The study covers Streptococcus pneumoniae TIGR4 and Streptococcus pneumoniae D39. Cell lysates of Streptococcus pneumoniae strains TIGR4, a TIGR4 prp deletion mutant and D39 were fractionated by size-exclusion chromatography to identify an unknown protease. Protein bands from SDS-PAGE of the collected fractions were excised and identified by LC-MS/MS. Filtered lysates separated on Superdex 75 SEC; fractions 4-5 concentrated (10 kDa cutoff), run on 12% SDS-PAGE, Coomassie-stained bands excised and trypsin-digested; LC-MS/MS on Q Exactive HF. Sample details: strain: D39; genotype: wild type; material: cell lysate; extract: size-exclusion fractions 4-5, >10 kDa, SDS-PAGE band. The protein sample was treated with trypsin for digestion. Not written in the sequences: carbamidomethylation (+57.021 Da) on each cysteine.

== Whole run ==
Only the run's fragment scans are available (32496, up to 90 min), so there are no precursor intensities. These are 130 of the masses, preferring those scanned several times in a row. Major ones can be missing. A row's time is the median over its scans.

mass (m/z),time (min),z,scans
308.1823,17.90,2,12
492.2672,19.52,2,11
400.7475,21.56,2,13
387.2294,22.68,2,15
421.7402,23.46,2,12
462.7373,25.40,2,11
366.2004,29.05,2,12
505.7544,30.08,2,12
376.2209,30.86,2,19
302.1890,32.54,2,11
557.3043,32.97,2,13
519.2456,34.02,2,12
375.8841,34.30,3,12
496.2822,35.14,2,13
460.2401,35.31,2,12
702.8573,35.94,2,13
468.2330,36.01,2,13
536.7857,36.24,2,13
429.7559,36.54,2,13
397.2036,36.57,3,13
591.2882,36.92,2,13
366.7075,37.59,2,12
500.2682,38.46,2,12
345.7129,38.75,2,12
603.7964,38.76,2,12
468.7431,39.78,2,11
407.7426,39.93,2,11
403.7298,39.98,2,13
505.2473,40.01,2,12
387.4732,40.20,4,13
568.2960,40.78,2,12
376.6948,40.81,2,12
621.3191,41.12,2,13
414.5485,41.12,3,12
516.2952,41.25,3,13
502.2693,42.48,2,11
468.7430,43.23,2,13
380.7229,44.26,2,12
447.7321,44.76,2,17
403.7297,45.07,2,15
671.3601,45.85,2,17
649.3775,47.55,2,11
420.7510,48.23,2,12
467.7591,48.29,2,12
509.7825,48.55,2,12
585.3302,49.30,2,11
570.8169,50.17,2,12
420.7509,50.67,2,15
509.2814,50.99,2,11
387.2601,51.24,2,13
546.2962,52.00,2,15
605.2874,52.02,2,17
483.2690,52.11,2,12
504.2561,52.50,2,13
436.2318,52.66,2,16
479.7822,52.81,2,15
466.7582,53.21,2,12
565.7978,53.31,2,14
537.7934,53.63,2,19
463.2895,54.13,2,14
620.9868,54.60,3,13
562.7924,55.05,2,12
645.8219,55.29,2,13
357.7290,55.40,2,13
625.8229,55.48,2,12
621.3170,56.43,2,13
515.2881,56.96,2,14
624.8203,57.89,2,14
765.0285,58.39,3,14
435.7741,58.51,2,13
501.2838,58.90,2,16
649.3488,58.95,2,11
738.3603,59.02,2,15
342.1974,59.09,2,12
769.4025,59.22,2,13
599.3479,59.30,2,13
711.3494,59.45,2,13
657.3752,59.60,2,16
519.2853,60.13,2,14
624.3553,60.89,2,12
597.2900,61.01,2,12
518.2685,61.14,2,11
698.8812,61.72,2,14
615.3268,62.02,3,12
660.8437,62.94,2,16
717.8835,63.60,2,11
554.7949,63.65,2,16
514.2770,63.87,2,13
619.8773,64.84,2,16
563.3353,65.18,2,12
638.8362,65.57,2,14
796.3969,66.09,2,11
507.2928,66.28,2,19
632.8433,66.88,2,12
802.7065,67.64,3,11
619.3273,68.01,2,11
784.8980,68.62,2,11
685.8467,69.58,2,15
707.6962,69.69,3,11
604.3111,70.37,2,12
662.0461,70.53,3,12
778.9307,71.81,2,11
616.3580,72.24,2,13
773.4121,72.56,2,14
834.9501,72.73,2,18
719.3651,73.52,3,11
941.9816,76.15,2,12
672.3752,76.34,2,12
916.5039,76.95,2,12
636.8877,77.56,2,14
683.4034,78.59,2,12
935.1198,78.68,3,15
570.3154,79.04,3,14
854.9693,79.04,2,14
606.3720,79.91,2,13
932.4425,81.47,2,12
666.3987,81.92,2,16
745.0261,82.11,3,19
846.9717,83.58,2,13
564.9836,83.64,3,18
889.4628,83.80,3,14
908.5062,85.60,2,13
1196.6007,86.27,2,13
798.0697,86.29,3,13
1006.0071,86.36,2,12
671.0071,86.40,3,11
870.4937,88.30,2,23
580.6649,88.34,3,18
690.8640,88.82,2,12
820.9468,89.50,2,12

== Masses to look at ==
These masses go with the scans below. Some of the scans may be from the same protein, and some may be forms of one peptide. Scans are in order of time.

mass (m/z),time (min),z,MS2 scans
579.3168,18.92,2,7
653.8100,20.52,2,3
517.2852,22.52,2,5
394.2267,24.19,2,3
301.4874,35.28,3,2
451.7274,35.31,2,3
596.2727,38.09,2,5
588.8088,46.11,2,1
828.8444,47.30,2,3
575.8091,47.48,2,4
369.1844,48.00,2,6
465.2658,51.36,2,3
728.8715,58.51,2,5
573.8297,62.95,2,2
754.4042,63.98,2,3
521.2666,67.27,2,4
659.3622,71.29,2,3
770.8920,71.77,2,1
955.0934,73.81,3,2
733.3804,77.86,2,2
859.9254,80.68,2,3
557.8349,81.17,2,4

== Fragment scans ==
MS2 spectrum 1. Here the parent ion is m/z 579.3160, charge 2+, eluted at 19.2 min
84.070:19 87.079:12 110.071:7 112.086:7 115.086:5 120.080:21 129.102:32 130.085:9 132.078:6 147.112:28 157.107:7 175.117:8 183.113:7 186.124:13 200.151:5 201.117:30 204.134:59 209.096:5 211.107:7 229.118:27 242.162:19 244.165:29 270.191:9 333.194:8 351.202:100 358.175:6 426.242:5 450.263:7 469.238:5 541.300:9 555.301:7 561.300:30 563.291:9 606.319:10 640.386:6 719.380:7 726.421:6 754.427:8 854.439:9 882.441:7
Proposed peptide: not identified

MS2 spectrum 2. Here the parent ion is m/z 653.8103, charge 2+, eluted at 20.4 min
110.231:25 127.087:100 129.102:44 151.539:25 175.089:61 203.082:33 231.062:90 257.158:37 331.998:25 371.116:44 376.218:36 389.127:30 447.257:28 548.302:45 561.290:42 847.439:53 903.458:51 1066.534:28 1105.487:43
Proposed peptide: DDGTAGELTATQK
Confidence: 99%
Lower-ranked matches: none found
Fragment assignments: y3 (376.218) | y4 (447.257) | y5 (548.302) | y8 (847.439) | b2 (231.062) | b4 (389.127) | y1-H2O (129.102) | y2-H2O (257.158) | b4-H2O (371.116)

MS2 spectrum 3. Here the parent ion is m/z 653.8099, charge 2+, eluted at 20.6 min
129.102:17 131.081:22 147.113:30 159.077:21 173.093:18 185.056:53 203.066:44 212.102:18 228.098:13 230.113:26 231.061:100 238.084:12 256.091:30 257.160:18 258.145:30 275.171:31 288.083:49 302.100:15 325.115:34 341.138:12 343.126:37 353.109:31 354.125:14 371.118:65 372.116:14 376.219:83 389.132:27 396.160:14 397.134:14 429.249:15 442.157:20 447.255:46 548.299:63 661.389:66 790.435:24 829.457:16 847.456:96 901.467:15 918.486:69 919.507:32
Same precursor as scan 2 and at about the same time. Recurring here: scan 2's b2, b4, y3, y4, y5 and y8.
Proposed peptide: DDGTAGELTATQK
Confidence: 99%
Lower-ranked matches: none found
Fragment assignments: y1 (147.113) | y2 (275.171) | y3 (376.219) | y4 (447.255) | y5 (548.299) | y6 (661.389) | y7 (790.435) | y8 (847.456) | y9 (918.486) | b2 (231.061) | b3 (288.083) | b4 (389.132) | y1-H2O (129.102) | y2-H2O (257.160) | y2-NH3 (258.145) | y4-H2O (429.249) | y9-NH3 (901.467) | b4-H2O (371.118) | b5-H2O (442.157) | a2 (203.066) | internal GT-CO (131.081) | internal GT (159.077) | internal TA (173.093) | internal TQ-H2O (212.102) | internal TQ (230.113)

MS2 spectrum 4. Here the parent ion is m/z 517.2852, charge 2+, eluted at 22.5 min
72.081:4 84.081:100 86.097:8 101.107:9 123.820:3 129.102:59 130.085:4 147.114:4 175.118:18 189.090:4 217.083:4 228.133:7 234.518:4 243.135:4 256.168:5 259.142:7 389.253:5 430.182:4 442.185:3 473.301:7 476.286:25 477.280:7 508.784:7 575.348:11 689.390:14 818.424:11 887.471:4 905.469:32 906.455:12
Proposed peptide: KSENVSITR
Confidence: 99%
Lower-ranked matches: none found
Fragment assignments: y1 (175.118) | y3 (389.253) | y4 (476.286) | y5 (575.348) | y6 (689.390) | y7 (818.424) | y8 (905.469) | y2-NH3 (259.142) | y8-H2O (887.471) | b4-NH3 (442.185) | a1 (101.107) | V immonium (72.081) | K-NH3 immonium (84.081) | L/I immonium (86.097)

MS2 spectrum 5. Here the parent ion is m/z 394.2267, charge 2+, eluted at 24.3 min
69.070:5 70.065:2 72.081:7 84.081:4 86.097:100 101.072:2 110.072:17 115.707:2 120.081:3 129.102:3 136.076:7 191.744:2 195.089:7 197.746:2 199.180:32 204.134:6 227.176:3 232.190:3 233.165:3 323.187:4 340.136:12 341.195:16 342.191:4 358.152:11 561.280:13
Proposed peptide: IIGYHGK
Confidence: 90%
Lower-ranked matches: none found
Fragment assignments: y2 (204.134) | y3 (341.195) | y5 (561.280) | b2 (227.176) | y1-H2O (129.102) | a2 (199.180) | internal HG (195.089) | internal GYH (358.152) | K-NH3 immonium (84.081) | L/I immonium (86.097) | H immonium (110.072) | Y immonium (136.076)

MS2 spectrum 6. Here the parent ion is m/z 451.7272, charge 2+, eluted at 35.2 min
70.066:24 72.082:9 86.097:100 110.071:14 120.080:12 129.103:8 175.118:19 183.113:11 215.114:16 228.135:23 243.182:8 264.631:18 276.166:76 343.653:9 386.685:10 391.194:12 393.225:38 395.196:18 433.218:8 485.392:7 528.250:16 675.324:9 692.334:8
Proposed peptide: INFHDTR
Confidence: 99%
Lower-ranked matches: none found
Fragment assignments: y1 (175.118) | y2 (276.166) | y3 (391.194) | y4 (528.250) | y4(2+) (264.631) | y5 (675.324) | b2 (228.135) | L/I immonium (86.097) | H immonium (110.071) | F immonium (120.080)

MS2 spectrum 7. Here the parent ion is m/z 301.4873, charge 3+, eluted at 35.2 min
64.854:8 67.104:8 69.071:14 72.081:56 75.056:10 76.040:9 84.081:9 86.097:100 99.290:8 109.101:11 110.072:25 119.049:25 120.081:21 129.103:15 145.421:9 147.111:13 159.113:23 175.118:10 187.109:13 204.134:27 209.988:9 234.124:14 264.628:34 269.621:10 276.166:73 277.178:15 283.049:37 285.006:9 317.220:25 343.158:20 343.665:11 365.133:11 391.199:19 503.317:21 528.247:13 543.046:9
The same neutral mass as scan 6, in a different charge state and at about the same time. Shared peaks include that scan's y1, y2, y3, y4 and y4(2+).
Proposed peptide: INFHDTR
Confidence: 95%
Lower-ranked matches: none found
Fragment assignments: y1 (175.118) | y2 (276.166) | y3 (391.199) | y4 (528.247) | y4(2+) (264.628) | L/I immonium (86.097) | H immonium (110.072) | F immonium (120.081)

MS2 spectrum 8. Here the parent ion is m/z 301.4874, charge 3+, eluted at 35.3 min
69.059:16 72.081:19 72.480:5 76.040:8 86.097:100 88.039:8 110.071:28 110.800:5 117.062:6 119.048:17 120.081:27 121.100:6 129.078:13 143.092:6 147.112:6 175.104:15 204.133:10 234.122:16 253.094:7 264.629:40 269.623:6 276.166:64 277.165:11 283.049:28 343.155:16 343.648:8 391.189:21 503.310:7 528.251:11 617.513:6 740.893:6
Same precursor as scan 7 and at about the same time. The peaks in common include scan 7's y2, y3, y4 and y4(2+).
Proposed peptide: INFHDTR
Confidence: 90%
Lower-ranked matches: none found
Fragment assignments: y2 (276.166) | y3 (391.189) | y4 (528.251) | y4(2+) (264.629) | internal HD (253.094) | L/I immonium (86.097) | D immonium (88.039) | H immonium (110.071) | F immonium (120.081)

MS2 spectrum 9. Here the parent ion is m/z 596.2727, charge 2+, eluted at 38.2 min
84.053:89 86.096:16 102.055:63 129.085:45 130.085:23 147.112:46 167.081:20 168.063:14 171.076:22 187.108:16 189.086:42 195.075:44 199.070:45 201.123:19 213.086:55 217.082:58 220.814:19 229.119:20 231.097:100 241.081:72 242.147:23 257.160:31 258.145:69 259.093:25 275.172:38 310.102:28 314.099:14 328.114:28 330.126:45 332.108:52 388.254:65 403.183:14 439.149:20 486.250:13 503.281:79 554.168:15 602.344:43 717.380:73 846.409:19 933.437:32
Proposed peptide: EESEDVDLQK
Confidence: 99%
Lower-ranked matches: none found
Fragment assignments: y1 (147.112) | y2 (275.172) | y3 (388.254) | y4 (503.281) | y5 (602.344) | y6 (717.380) | y7 (846.409) | y8 (933.437) | b2 (259.093) | y1-NH3 (130.085) | y2-H2O (257.160) | y2-NH3 (258.145) | y4-NH3 (486.250) | b2-H2O (241.081) | b3-H2O (328.114) | a1 (102.055) | a2 (231.097) | internal ES-CO (189.086) | internal ES-H2O (199.070) | internal DL-CO (201.123) | internal ES (217.082) | internal DL (229.119) | internal LQ (242.147) | internal SED-H2O (314.099) | internal DVD (330.126) | internal SED (332.108) | L/I immonium (86.096)

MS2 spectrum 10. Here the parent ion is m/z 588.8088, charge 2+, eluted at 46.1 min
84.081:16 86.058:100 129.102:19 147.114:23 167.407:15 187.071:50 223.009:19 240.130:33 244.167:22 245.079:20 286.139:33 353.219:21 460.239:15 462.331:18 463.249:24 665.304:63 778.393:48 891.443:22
Proposed peptide: EGVIISDAGSTK
Confidence: 99%
Lower-ranked matches: none found
Fragment assignments: y1 (147.114) | y5 (463.249) | y7 (665.304) | y8 (778.393) | b2 (187.071) | b3 (286.139) | y1-H2O (129.102) | K-NH3 immonium (84.081)

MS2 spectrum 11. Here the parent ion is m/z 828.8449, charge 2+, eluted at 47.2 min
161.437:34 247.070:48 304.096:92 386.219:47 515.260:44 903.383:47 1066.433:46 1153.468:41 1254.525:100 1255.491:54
Proposed peptide: MDGVTSYSEGDEPNR
Confidence: 99%
Lower-ranked matches: none found
Fragment assignments: y3 (386.219) | y4 (515.260) | y8 (903.383) | y9 (1066.433) | y10 (1153.468) | y11 (1254.525) | b2 (247.070) | b3 (304.096)

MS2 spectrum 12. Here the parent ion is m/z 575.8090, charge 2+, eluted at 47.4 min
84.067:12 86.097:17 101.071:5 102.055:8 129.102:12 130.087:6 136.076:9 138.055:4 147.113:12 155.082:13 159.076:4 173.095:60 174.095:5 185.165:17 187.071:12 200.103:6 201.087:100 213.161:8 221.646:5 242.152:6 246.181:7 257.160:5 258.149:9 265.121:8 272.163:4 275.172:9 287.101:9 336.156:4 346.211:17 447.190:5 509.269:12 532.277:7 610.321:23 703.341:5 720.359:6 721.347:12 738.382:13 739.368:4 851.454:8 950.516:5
Proposed peptide: AEVLQTYAQK
Confidence: 99%
Lower-ranked matches: none found
Fragment assignments: y1 (147.113) | y2 (275.172) | y3 (346.211) | y4 (509.269) | y5 (610.321) | y6 (738.382) | y7 (851.454) | y8 (950.516) | b2 (201.087) | y1-H2O (129.102) | y1-NH3 (130.087) | y2-H2O (257.160) | y2-NH3 (258.149) | y6-H2O (720.359) | y6-NH3 (721.347) | a2 (173.095) | a3 (272.163) | internal VL-CO (185.165) | internal AQ (200.103) | internal VL (213.161) | internal LQ (242.152) | internal TY (265.121) | internal TYA (336.156) | L/I immonium (86.097) | Q immonium (101.071) | E immonium (102.055) | Y immonium (136.076)

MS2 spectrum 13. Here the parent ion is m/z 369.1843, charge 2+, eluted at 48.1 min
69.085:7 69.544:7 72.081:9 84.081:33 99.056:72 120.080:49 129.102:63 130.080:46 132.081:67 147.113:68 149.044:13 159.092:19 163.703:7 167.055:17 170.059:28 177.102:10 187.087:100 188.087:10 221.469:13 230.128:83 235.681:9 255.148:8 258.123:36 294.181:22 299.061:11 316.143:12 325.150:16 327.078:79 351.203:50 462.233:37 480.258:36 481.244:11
Proposed peptide: no reliable match

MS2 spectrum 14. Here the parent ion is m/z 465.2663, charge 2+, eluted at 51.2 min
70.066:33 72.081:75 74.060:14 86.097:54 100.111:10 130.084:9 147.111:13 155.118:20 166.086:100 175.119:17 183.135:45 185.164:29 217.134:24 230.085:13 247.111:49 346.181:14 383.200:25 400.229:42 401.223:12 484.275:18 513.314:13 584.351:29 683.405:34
Proposed peptide: VM(+15.99)VALPGAR
Confidence: 99%
Lower-ranked matches: none found
Fragment assignments: y1 (175.119) | y4 (400.229) | y5 (513.314) | y6 (584.351) | b2 (247.111) | b3 (346.181) | y4-NH3 (383.200) | P immonium (70.066) | V immonium (72.081) | L/I immonium (86.097)

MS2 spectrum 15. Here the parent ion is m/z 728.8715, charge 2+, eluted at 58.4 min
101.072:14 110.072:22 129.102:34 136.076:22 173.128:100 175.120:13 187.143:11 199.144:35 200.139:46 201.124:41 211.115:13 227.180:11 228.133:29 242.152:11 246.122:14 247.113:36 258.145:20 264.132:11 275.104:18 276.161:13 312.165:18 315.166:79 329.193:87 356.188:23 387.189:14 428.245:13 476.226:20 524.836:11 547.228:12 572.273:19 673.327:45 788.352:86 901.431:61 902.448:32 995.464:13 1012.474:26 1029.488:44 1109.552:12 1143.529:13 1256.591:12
Proposed peptide: SINLQIDTNEPGR
Confidence: 99%
Lower-ranked matches: none found
Fragment assignments: y1 (175.120) | y3 (329.193) | y5 (572.273) | y6 (673.327) | y7 (788.352) | y8 (901.431) | y9 (1029.488) | b2 (201.124) | b3 (315.166) | b4 (428.245) | y3-NH3 (312.165) | y9-NH3 (1012.474) | a2 (173.128) | internal IN-CO (200.139) | internal IN (228.133) | internal LQ (242.152) | Q immonium (101.072)

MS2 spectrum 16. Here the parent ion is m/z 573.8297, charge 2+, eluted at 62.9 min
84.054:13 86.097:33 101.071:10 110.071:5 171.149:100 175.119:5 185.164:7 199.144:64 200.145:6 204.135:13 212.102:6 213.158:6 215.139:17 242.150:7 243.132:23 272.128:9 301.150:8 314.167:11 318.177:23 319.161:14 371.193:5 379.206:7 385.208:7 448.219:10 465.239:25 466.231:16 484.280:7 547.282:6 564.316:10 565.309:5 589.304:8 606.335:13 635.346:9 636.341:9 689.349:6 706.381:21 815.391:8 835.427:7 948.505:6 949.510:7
Proposed peptide: VVLEAAVFNGK
Confidence: 99%
Lower-ranked matches: none found
Fragment assignments: y2 (204.135) | y3 (318.177) | y4 (465.239) | y5 (564.316) | y6 (635.346) | y7 (706.381) | y8 (835.427) | y9 (948.505) | b2 (199.144) | y3-NH3 (301.150) | y4-NH3 (448.219) | y5-NH3 (547.282) | y7-NH3 (689.349) | a2 (171.149) | precursor-NH3(2+) (565.309) | internal VL-CO (185.164) | internal VL (213.158) | internal LE-CO (215.139) | internal AAV (242.150) | internal LE (243.132) | internal LEA (314.167) | internal EAAV (371.193) | internal LEAA (385.208) | L/I immonium (86.097) | b2+i (200.145) | y9+i (949.510)

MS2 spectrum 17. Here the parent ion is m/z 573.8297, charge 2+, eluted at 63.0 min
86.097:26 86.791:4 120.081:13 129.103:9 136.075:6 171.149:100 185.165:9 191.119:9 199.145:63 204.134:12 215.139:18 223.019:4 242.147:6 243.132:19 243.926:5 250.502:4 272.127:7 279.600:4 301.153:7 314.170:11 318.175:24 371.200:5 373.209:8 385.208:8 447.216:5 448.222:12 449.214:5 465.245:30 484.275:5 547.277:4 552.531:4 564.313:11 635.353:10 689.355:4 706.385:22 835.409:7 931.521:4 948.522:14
The same precursor as scan 16 and at about the same time. Shared peaks include that scan's b2, y2, y3, y4, y5, y6, y7 and y9.
Proposed peptide: VVLEAAVFNGK
Confidence: 99%
Lower-ranked matches: none found
Fragment assignments: y2 (204.134) | y3 (318.175) | y4 (465.245) | y5 (564.313) | y6 (635.353) | y7 (706.385) | y9 (948.522) | b2 (199.145) | y1-H2O (129.103) | y3-NH3 (301.153) | y4-NH3 (448.222) | y5-NH3 (547.277) | y7-NH3 (689.355) | a2 (171.149) | internal LE-CO (215.139) | internal LE (243.132) | internal LEA (314.170) | internal LEAA (385.208) | L/I immonium (86.097) | F immonium (120.081)

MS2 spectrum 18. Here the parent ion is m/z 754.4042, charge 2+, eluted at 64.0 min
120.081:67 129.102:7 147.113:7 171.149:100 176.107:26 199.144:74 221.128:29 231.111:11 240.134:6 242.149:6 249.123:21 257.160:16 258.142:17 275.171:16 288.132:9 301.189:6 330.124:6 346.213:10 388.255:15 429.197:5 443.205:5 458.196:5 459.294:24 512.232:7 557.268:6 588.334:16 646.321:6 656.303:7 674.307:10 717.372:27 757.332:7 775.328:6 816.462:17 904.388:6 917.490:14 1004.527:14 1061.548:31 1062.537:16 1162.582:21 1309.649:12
Proposed peptide: VVFTGSTVEEAIQK
Confidence: 99%
Lower-ranked matches: none found
Fragment assignments: y1 (147.113) | y2 (275.171) | y3 (388.255) | y4 (459.294) | y5 (588.334) | y6 (717.372) | y8 (917.490) | y9 (1004.527) | y10 (1061.548) | y11 (1162.582) | y12 (1309.649) | b2 (199.144) | b3 (346.213) | y1-H2O (129.102) | y2-H2O (257.160) | y2-NH3 (258.142) | y12-H2O(2+) (646.321) | a2 (171.149) | internal FT-CO (221.128) | internal FT-H2O (231.111) | internal IQ (242.149) | internal FT (249.123) | internal VEEA (429.197) | F immonium (120.081)

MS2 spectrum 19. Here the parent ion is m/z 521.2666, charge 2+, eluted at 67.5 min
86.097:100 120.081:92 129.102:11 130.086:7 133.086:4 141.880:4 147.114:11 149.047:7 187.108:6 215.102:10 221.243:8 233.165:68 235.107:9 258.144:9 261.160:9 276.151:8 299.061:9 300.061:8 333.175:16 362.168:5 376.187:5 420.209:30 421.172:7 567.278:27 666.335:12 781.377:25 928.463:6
Proposed peptide: LFDVFSGEK
Confidence: 99%
Lower-ranked matches: none found
Fragment assignments: y1 (147.114) | y2 (276.151) | y3 (333.175) | y4 (420.209) | y5 (567.278) | y6 (666.335) | y7 (781.377) | b2 (261.160) | b3 (376.187) | y1-H2O (129.102) | y1-NH3 (130.086) | y2-H2O (258.144) | a2 (233.165) | internal DV-CO (187.108) | internal DV (215.102) | internal FS (235.107) | internal FSGE (421.172) | L/I immonium (86.097) | F immonium (120.081)

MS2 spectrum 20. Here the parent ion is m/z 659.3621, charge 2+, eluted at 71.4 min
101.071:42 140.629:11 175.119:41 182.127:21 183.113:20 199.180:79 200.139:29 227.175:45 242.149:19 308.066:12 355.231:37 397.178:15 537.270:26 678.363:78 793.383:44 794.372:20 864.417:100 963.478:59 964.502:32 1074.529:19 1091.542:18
Proposed peptide: LLQVADFNIER
Confidence: 99%
Lower-ranked matches: none found
Fragment assignments: y1 (175.119) | y5 (678.363) | y6 (793.383) | y7 (864.417) | y8 (963.478) | y9 (1091.542) | b2 (227.175) | b3 (355.231) | y9-NH3 (1074.529) | y9-H2O(2+) (537.270) | a2 (199.180) | internal LQ (242.149) | Q immonium (101.071)

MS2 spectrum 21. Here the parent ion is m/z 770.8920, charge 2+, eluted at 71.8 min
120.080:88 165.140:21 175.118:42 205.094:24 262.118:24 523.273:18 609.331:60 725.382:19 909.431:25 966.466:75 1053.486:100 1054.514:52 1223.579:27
Proposed peptide: LGFGLSGNADSFTVR
Confidence: 90%
Lower-ranked matches: none found
Fragment assignments: y1 (175.118) | y5 (609.331) | y8 (909.431) | y9 (966.466) | y10 (1053.486) | y12 (1223.579) | internal GF (205.094) | internal GFG (262.118) | F immonium (120.080)

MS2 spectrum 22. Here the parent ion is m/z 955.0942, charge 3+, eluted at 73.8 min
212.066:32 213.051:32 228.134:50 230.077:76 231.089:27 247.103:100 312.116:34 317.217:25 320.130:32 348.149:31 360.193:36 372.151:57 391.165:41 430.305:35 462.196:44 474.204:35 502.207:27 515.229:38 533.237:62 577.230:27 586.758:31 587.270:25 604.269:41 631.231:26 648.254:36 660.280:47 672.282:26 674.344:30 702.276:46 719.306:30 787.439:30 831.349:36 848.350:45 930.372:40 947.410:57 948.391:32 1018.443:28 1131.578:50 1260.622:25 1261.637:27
Proposed peptide: EEAGADDLETEQDQAESQELEDLGLK selected as M+1
Confidence: 55%
Lower-ranked matches: none found
Fragment assignments: y3 (317.217) | y4 (430.305) | y10 (1131.578) | y11 (1260.622) | b9 (930.372) | b3-H2O (312.116)

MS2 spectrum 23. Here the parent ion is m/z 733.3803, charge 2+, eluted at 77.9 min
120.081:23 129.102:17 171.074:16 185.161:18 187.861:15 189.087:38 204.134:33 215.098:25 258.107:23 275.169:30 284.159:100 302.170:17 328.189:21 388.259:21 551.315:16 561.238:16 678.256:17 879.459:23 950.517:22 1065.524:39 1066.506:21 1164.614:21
Proposed peptide: STIVDAAEQYLAGK
Confidence: 99%
Lower-ranked matches: none found
Fragment assignments: y2 (204.134) | y3 (275.169) | y4 (388.259) | y5 (551.315) | y8 (879.459) | y10 (1065.524) | b2 (189.087) | b3 (302.170) | y1-H2O (129.102) | b2-H2O (171.074) | b3-H2O (284.159) | internal EQ (258.107) | internal IVD (328.189)

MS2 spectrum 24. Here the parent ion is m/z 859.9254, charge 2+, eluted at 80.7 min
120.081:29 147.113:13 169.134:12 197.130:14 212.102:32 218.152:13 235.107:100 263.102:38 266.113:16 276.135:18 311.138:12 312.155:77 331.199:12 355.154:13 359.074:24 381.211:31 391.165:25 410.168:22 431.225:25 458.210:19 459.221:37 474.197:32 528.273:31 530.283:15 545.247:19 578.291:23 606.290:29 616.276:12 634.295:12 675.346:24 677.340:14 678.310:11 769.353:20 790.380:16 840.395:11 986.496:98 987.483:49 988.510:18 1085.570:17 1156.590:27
Proposed peptide: DFQTAAVPVDFFYAK
Confidence: 99%
Lower-ranked matches: none found
Fragment assignments: y1 (147.113) | y2 (218.152) | y3 (381.211) | y4 (528.273) | y5 (675.346) | y6 (790.380) | y8 (986.496) | y9 (1085.570) | y10 (1156.590) | b2 (263.102) | b3 (391.165) | b6 (634.295) | b4-H2O (474.197) | b6-H2O (616.276) | a2 (235.107) | a6 (606.290) | internal VP-CO (169.134) | internal VP (197.130) | internal FQ (276.135) | internal FY (311.138) | internal PVD (312.155) | internal DFF (410.168) | internal PVDF (459.221) | internal PVDFFY (769.353) | F immonium (120.081)

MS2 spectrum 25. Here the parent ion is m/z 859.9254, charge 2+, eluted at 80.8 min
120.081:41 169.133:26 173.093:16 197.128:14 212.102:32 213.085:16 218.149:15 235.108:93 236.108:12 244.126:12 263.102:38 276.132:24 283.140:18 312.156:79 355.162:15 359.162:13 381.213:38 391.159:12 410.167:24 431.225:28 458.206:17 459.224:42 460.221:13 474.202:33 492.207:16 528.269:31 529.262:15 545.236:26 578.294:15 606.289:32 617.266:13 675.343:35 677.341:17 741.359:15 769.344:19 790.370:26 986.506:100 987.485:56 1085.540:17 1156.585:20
The same precursor as scan 24 and at about the same time. The peaks in common include scan 24's b2, b3, y2, y3, y5, y6, y8 and y10.
Proposed peptide: DFQTAAVPVDFFYAK
Confidence: 99%
Lower-ranked matches: none found
Fragment assignments: y2 (218.149) | y3 (381.213) | y5 (675.343) | y6 (790.370) | y8 (986.506) | y10 (1156.585) | b2 (263.102) | b3 (391.159) | b4 (492.207) | b4-H2O (474.202) | b5-H2O (545.236) | b6-NH3 (617.266) | a2 (235.108) | internal VP-CO (169.133) | internal TA (173.093) | internal VP (197.128) | internal TAA (244.126) | internal FQ (276.132) | internal PVD (312.156) | internal DFF (410.167) | internal FFY (458.206) | internal PVDF (459.224) | internal PVDFF (606.289) | F immonium (120.081)

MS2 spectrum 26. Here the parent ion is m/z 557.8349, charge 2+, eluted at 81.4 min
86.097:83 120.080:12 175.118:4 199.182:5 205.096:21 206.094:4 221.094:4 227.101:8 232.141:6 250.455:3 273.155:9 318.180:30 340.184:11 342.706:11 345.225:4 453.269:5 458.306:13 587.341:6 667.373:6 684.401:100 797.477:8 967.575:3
Proposed peptide: FGIIPELIGR
Confidence: 99%
Lower-ranked matches: none found
Fragment assignments: y1 (175.118) | y2 (232.141) | y3 (345.225) | y4 (458.306) | y5 (587.341) | y6 (684.401) | y6(2+) (342.706) | y7 (797.477) | y9 (967.575) | b2 (205.096) | b3 (318.180) | y6-NH3 (667.373) | internal PE (227.101) | internal IPE (340.184) | internal IIPE (453.269) | L/I immonium (86.097) | F immonium (120.080)

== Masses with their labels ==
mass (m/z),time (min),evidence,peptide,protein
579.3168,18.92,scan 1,not assigned,-
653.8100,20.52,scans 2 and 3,DDGTAGELTATQK,pheT
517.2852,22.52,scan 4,KSENVSITR,clpX
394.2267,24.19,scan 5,IIGYHGK,kphB
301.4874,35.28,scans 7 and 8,INFHDTR,clpX
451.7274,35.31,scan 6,INFHDTR,clpX
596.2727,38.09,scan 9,EESEDVDLQK,clpX
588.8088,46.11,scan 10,EGVIISDAGSTK,tyrA
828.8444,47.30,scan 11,MDGVTSYSEGDEPNR,kphB
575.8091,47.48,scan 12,AEVLQTYAQK,kphB
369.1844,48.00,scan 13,not assigned,-
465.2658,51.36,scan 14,VM(+15.99)VALPGAR,pheT
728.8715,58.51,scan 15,SINLQIDTNEPGR,kphB
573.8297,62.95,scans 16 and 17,VVLEAAVFNGK,pheT
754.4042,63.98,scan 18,VVFTGSTVEEAIQK,kphB
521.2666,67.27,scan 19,LFDVFSGEK,pheT
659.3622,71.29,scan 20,LLQVADFNIER,clpX
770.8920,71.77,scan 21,LGFGLSGNADSFTVR,pheT
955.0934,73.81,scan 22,EEAGADDLETEQDQAESQELEDLGLK selected as M+1 (uncertain),"kphB, if the peptide is right"
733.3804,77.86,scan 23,STIVDAAEQYLAGK,tyrA
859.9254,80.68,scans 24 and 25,DFQTAAVPVDFFYAK,pheT
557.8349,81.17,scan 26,FGIIPELIGR,clpX

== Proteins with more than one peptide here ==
- Scans 2, 3, 14, 16, 17, 19, 21, 24 and 25: 6 peptides of Phenylalanine--tRNA ligase beta subunit (pheT, Q8DQT6). These scans cover residues 88-96, 336-346, 437-451, 485-497, 610-624 and 746-754 of its 800 residues.
- Scans 4, 6, 7, 8, 9, 20 and 26: 5 peptides of ATP-dependent Clp protease ATP-binding subunit ClpX (clpX, Q04JH9). These scans cover residues 96-112, 165-175, 192-200 and 294-303 of its 410 residues.
- Scans 5, 11, 12, 15 and 18: 5 peptides of RNA-binding protein KhpB (kphB, A0A0H2ZPS7). These scans cover residues 2-15, 212-231, 266-275 and 307-321 of its 328 residues. Scan 22 may belong here too.
- Scans 10 and 23: 2 peptides of Prephenate dehydrogenase (tyrA, A0A0H2ZN90). These scans cover residues 89-114 of its 367 residues.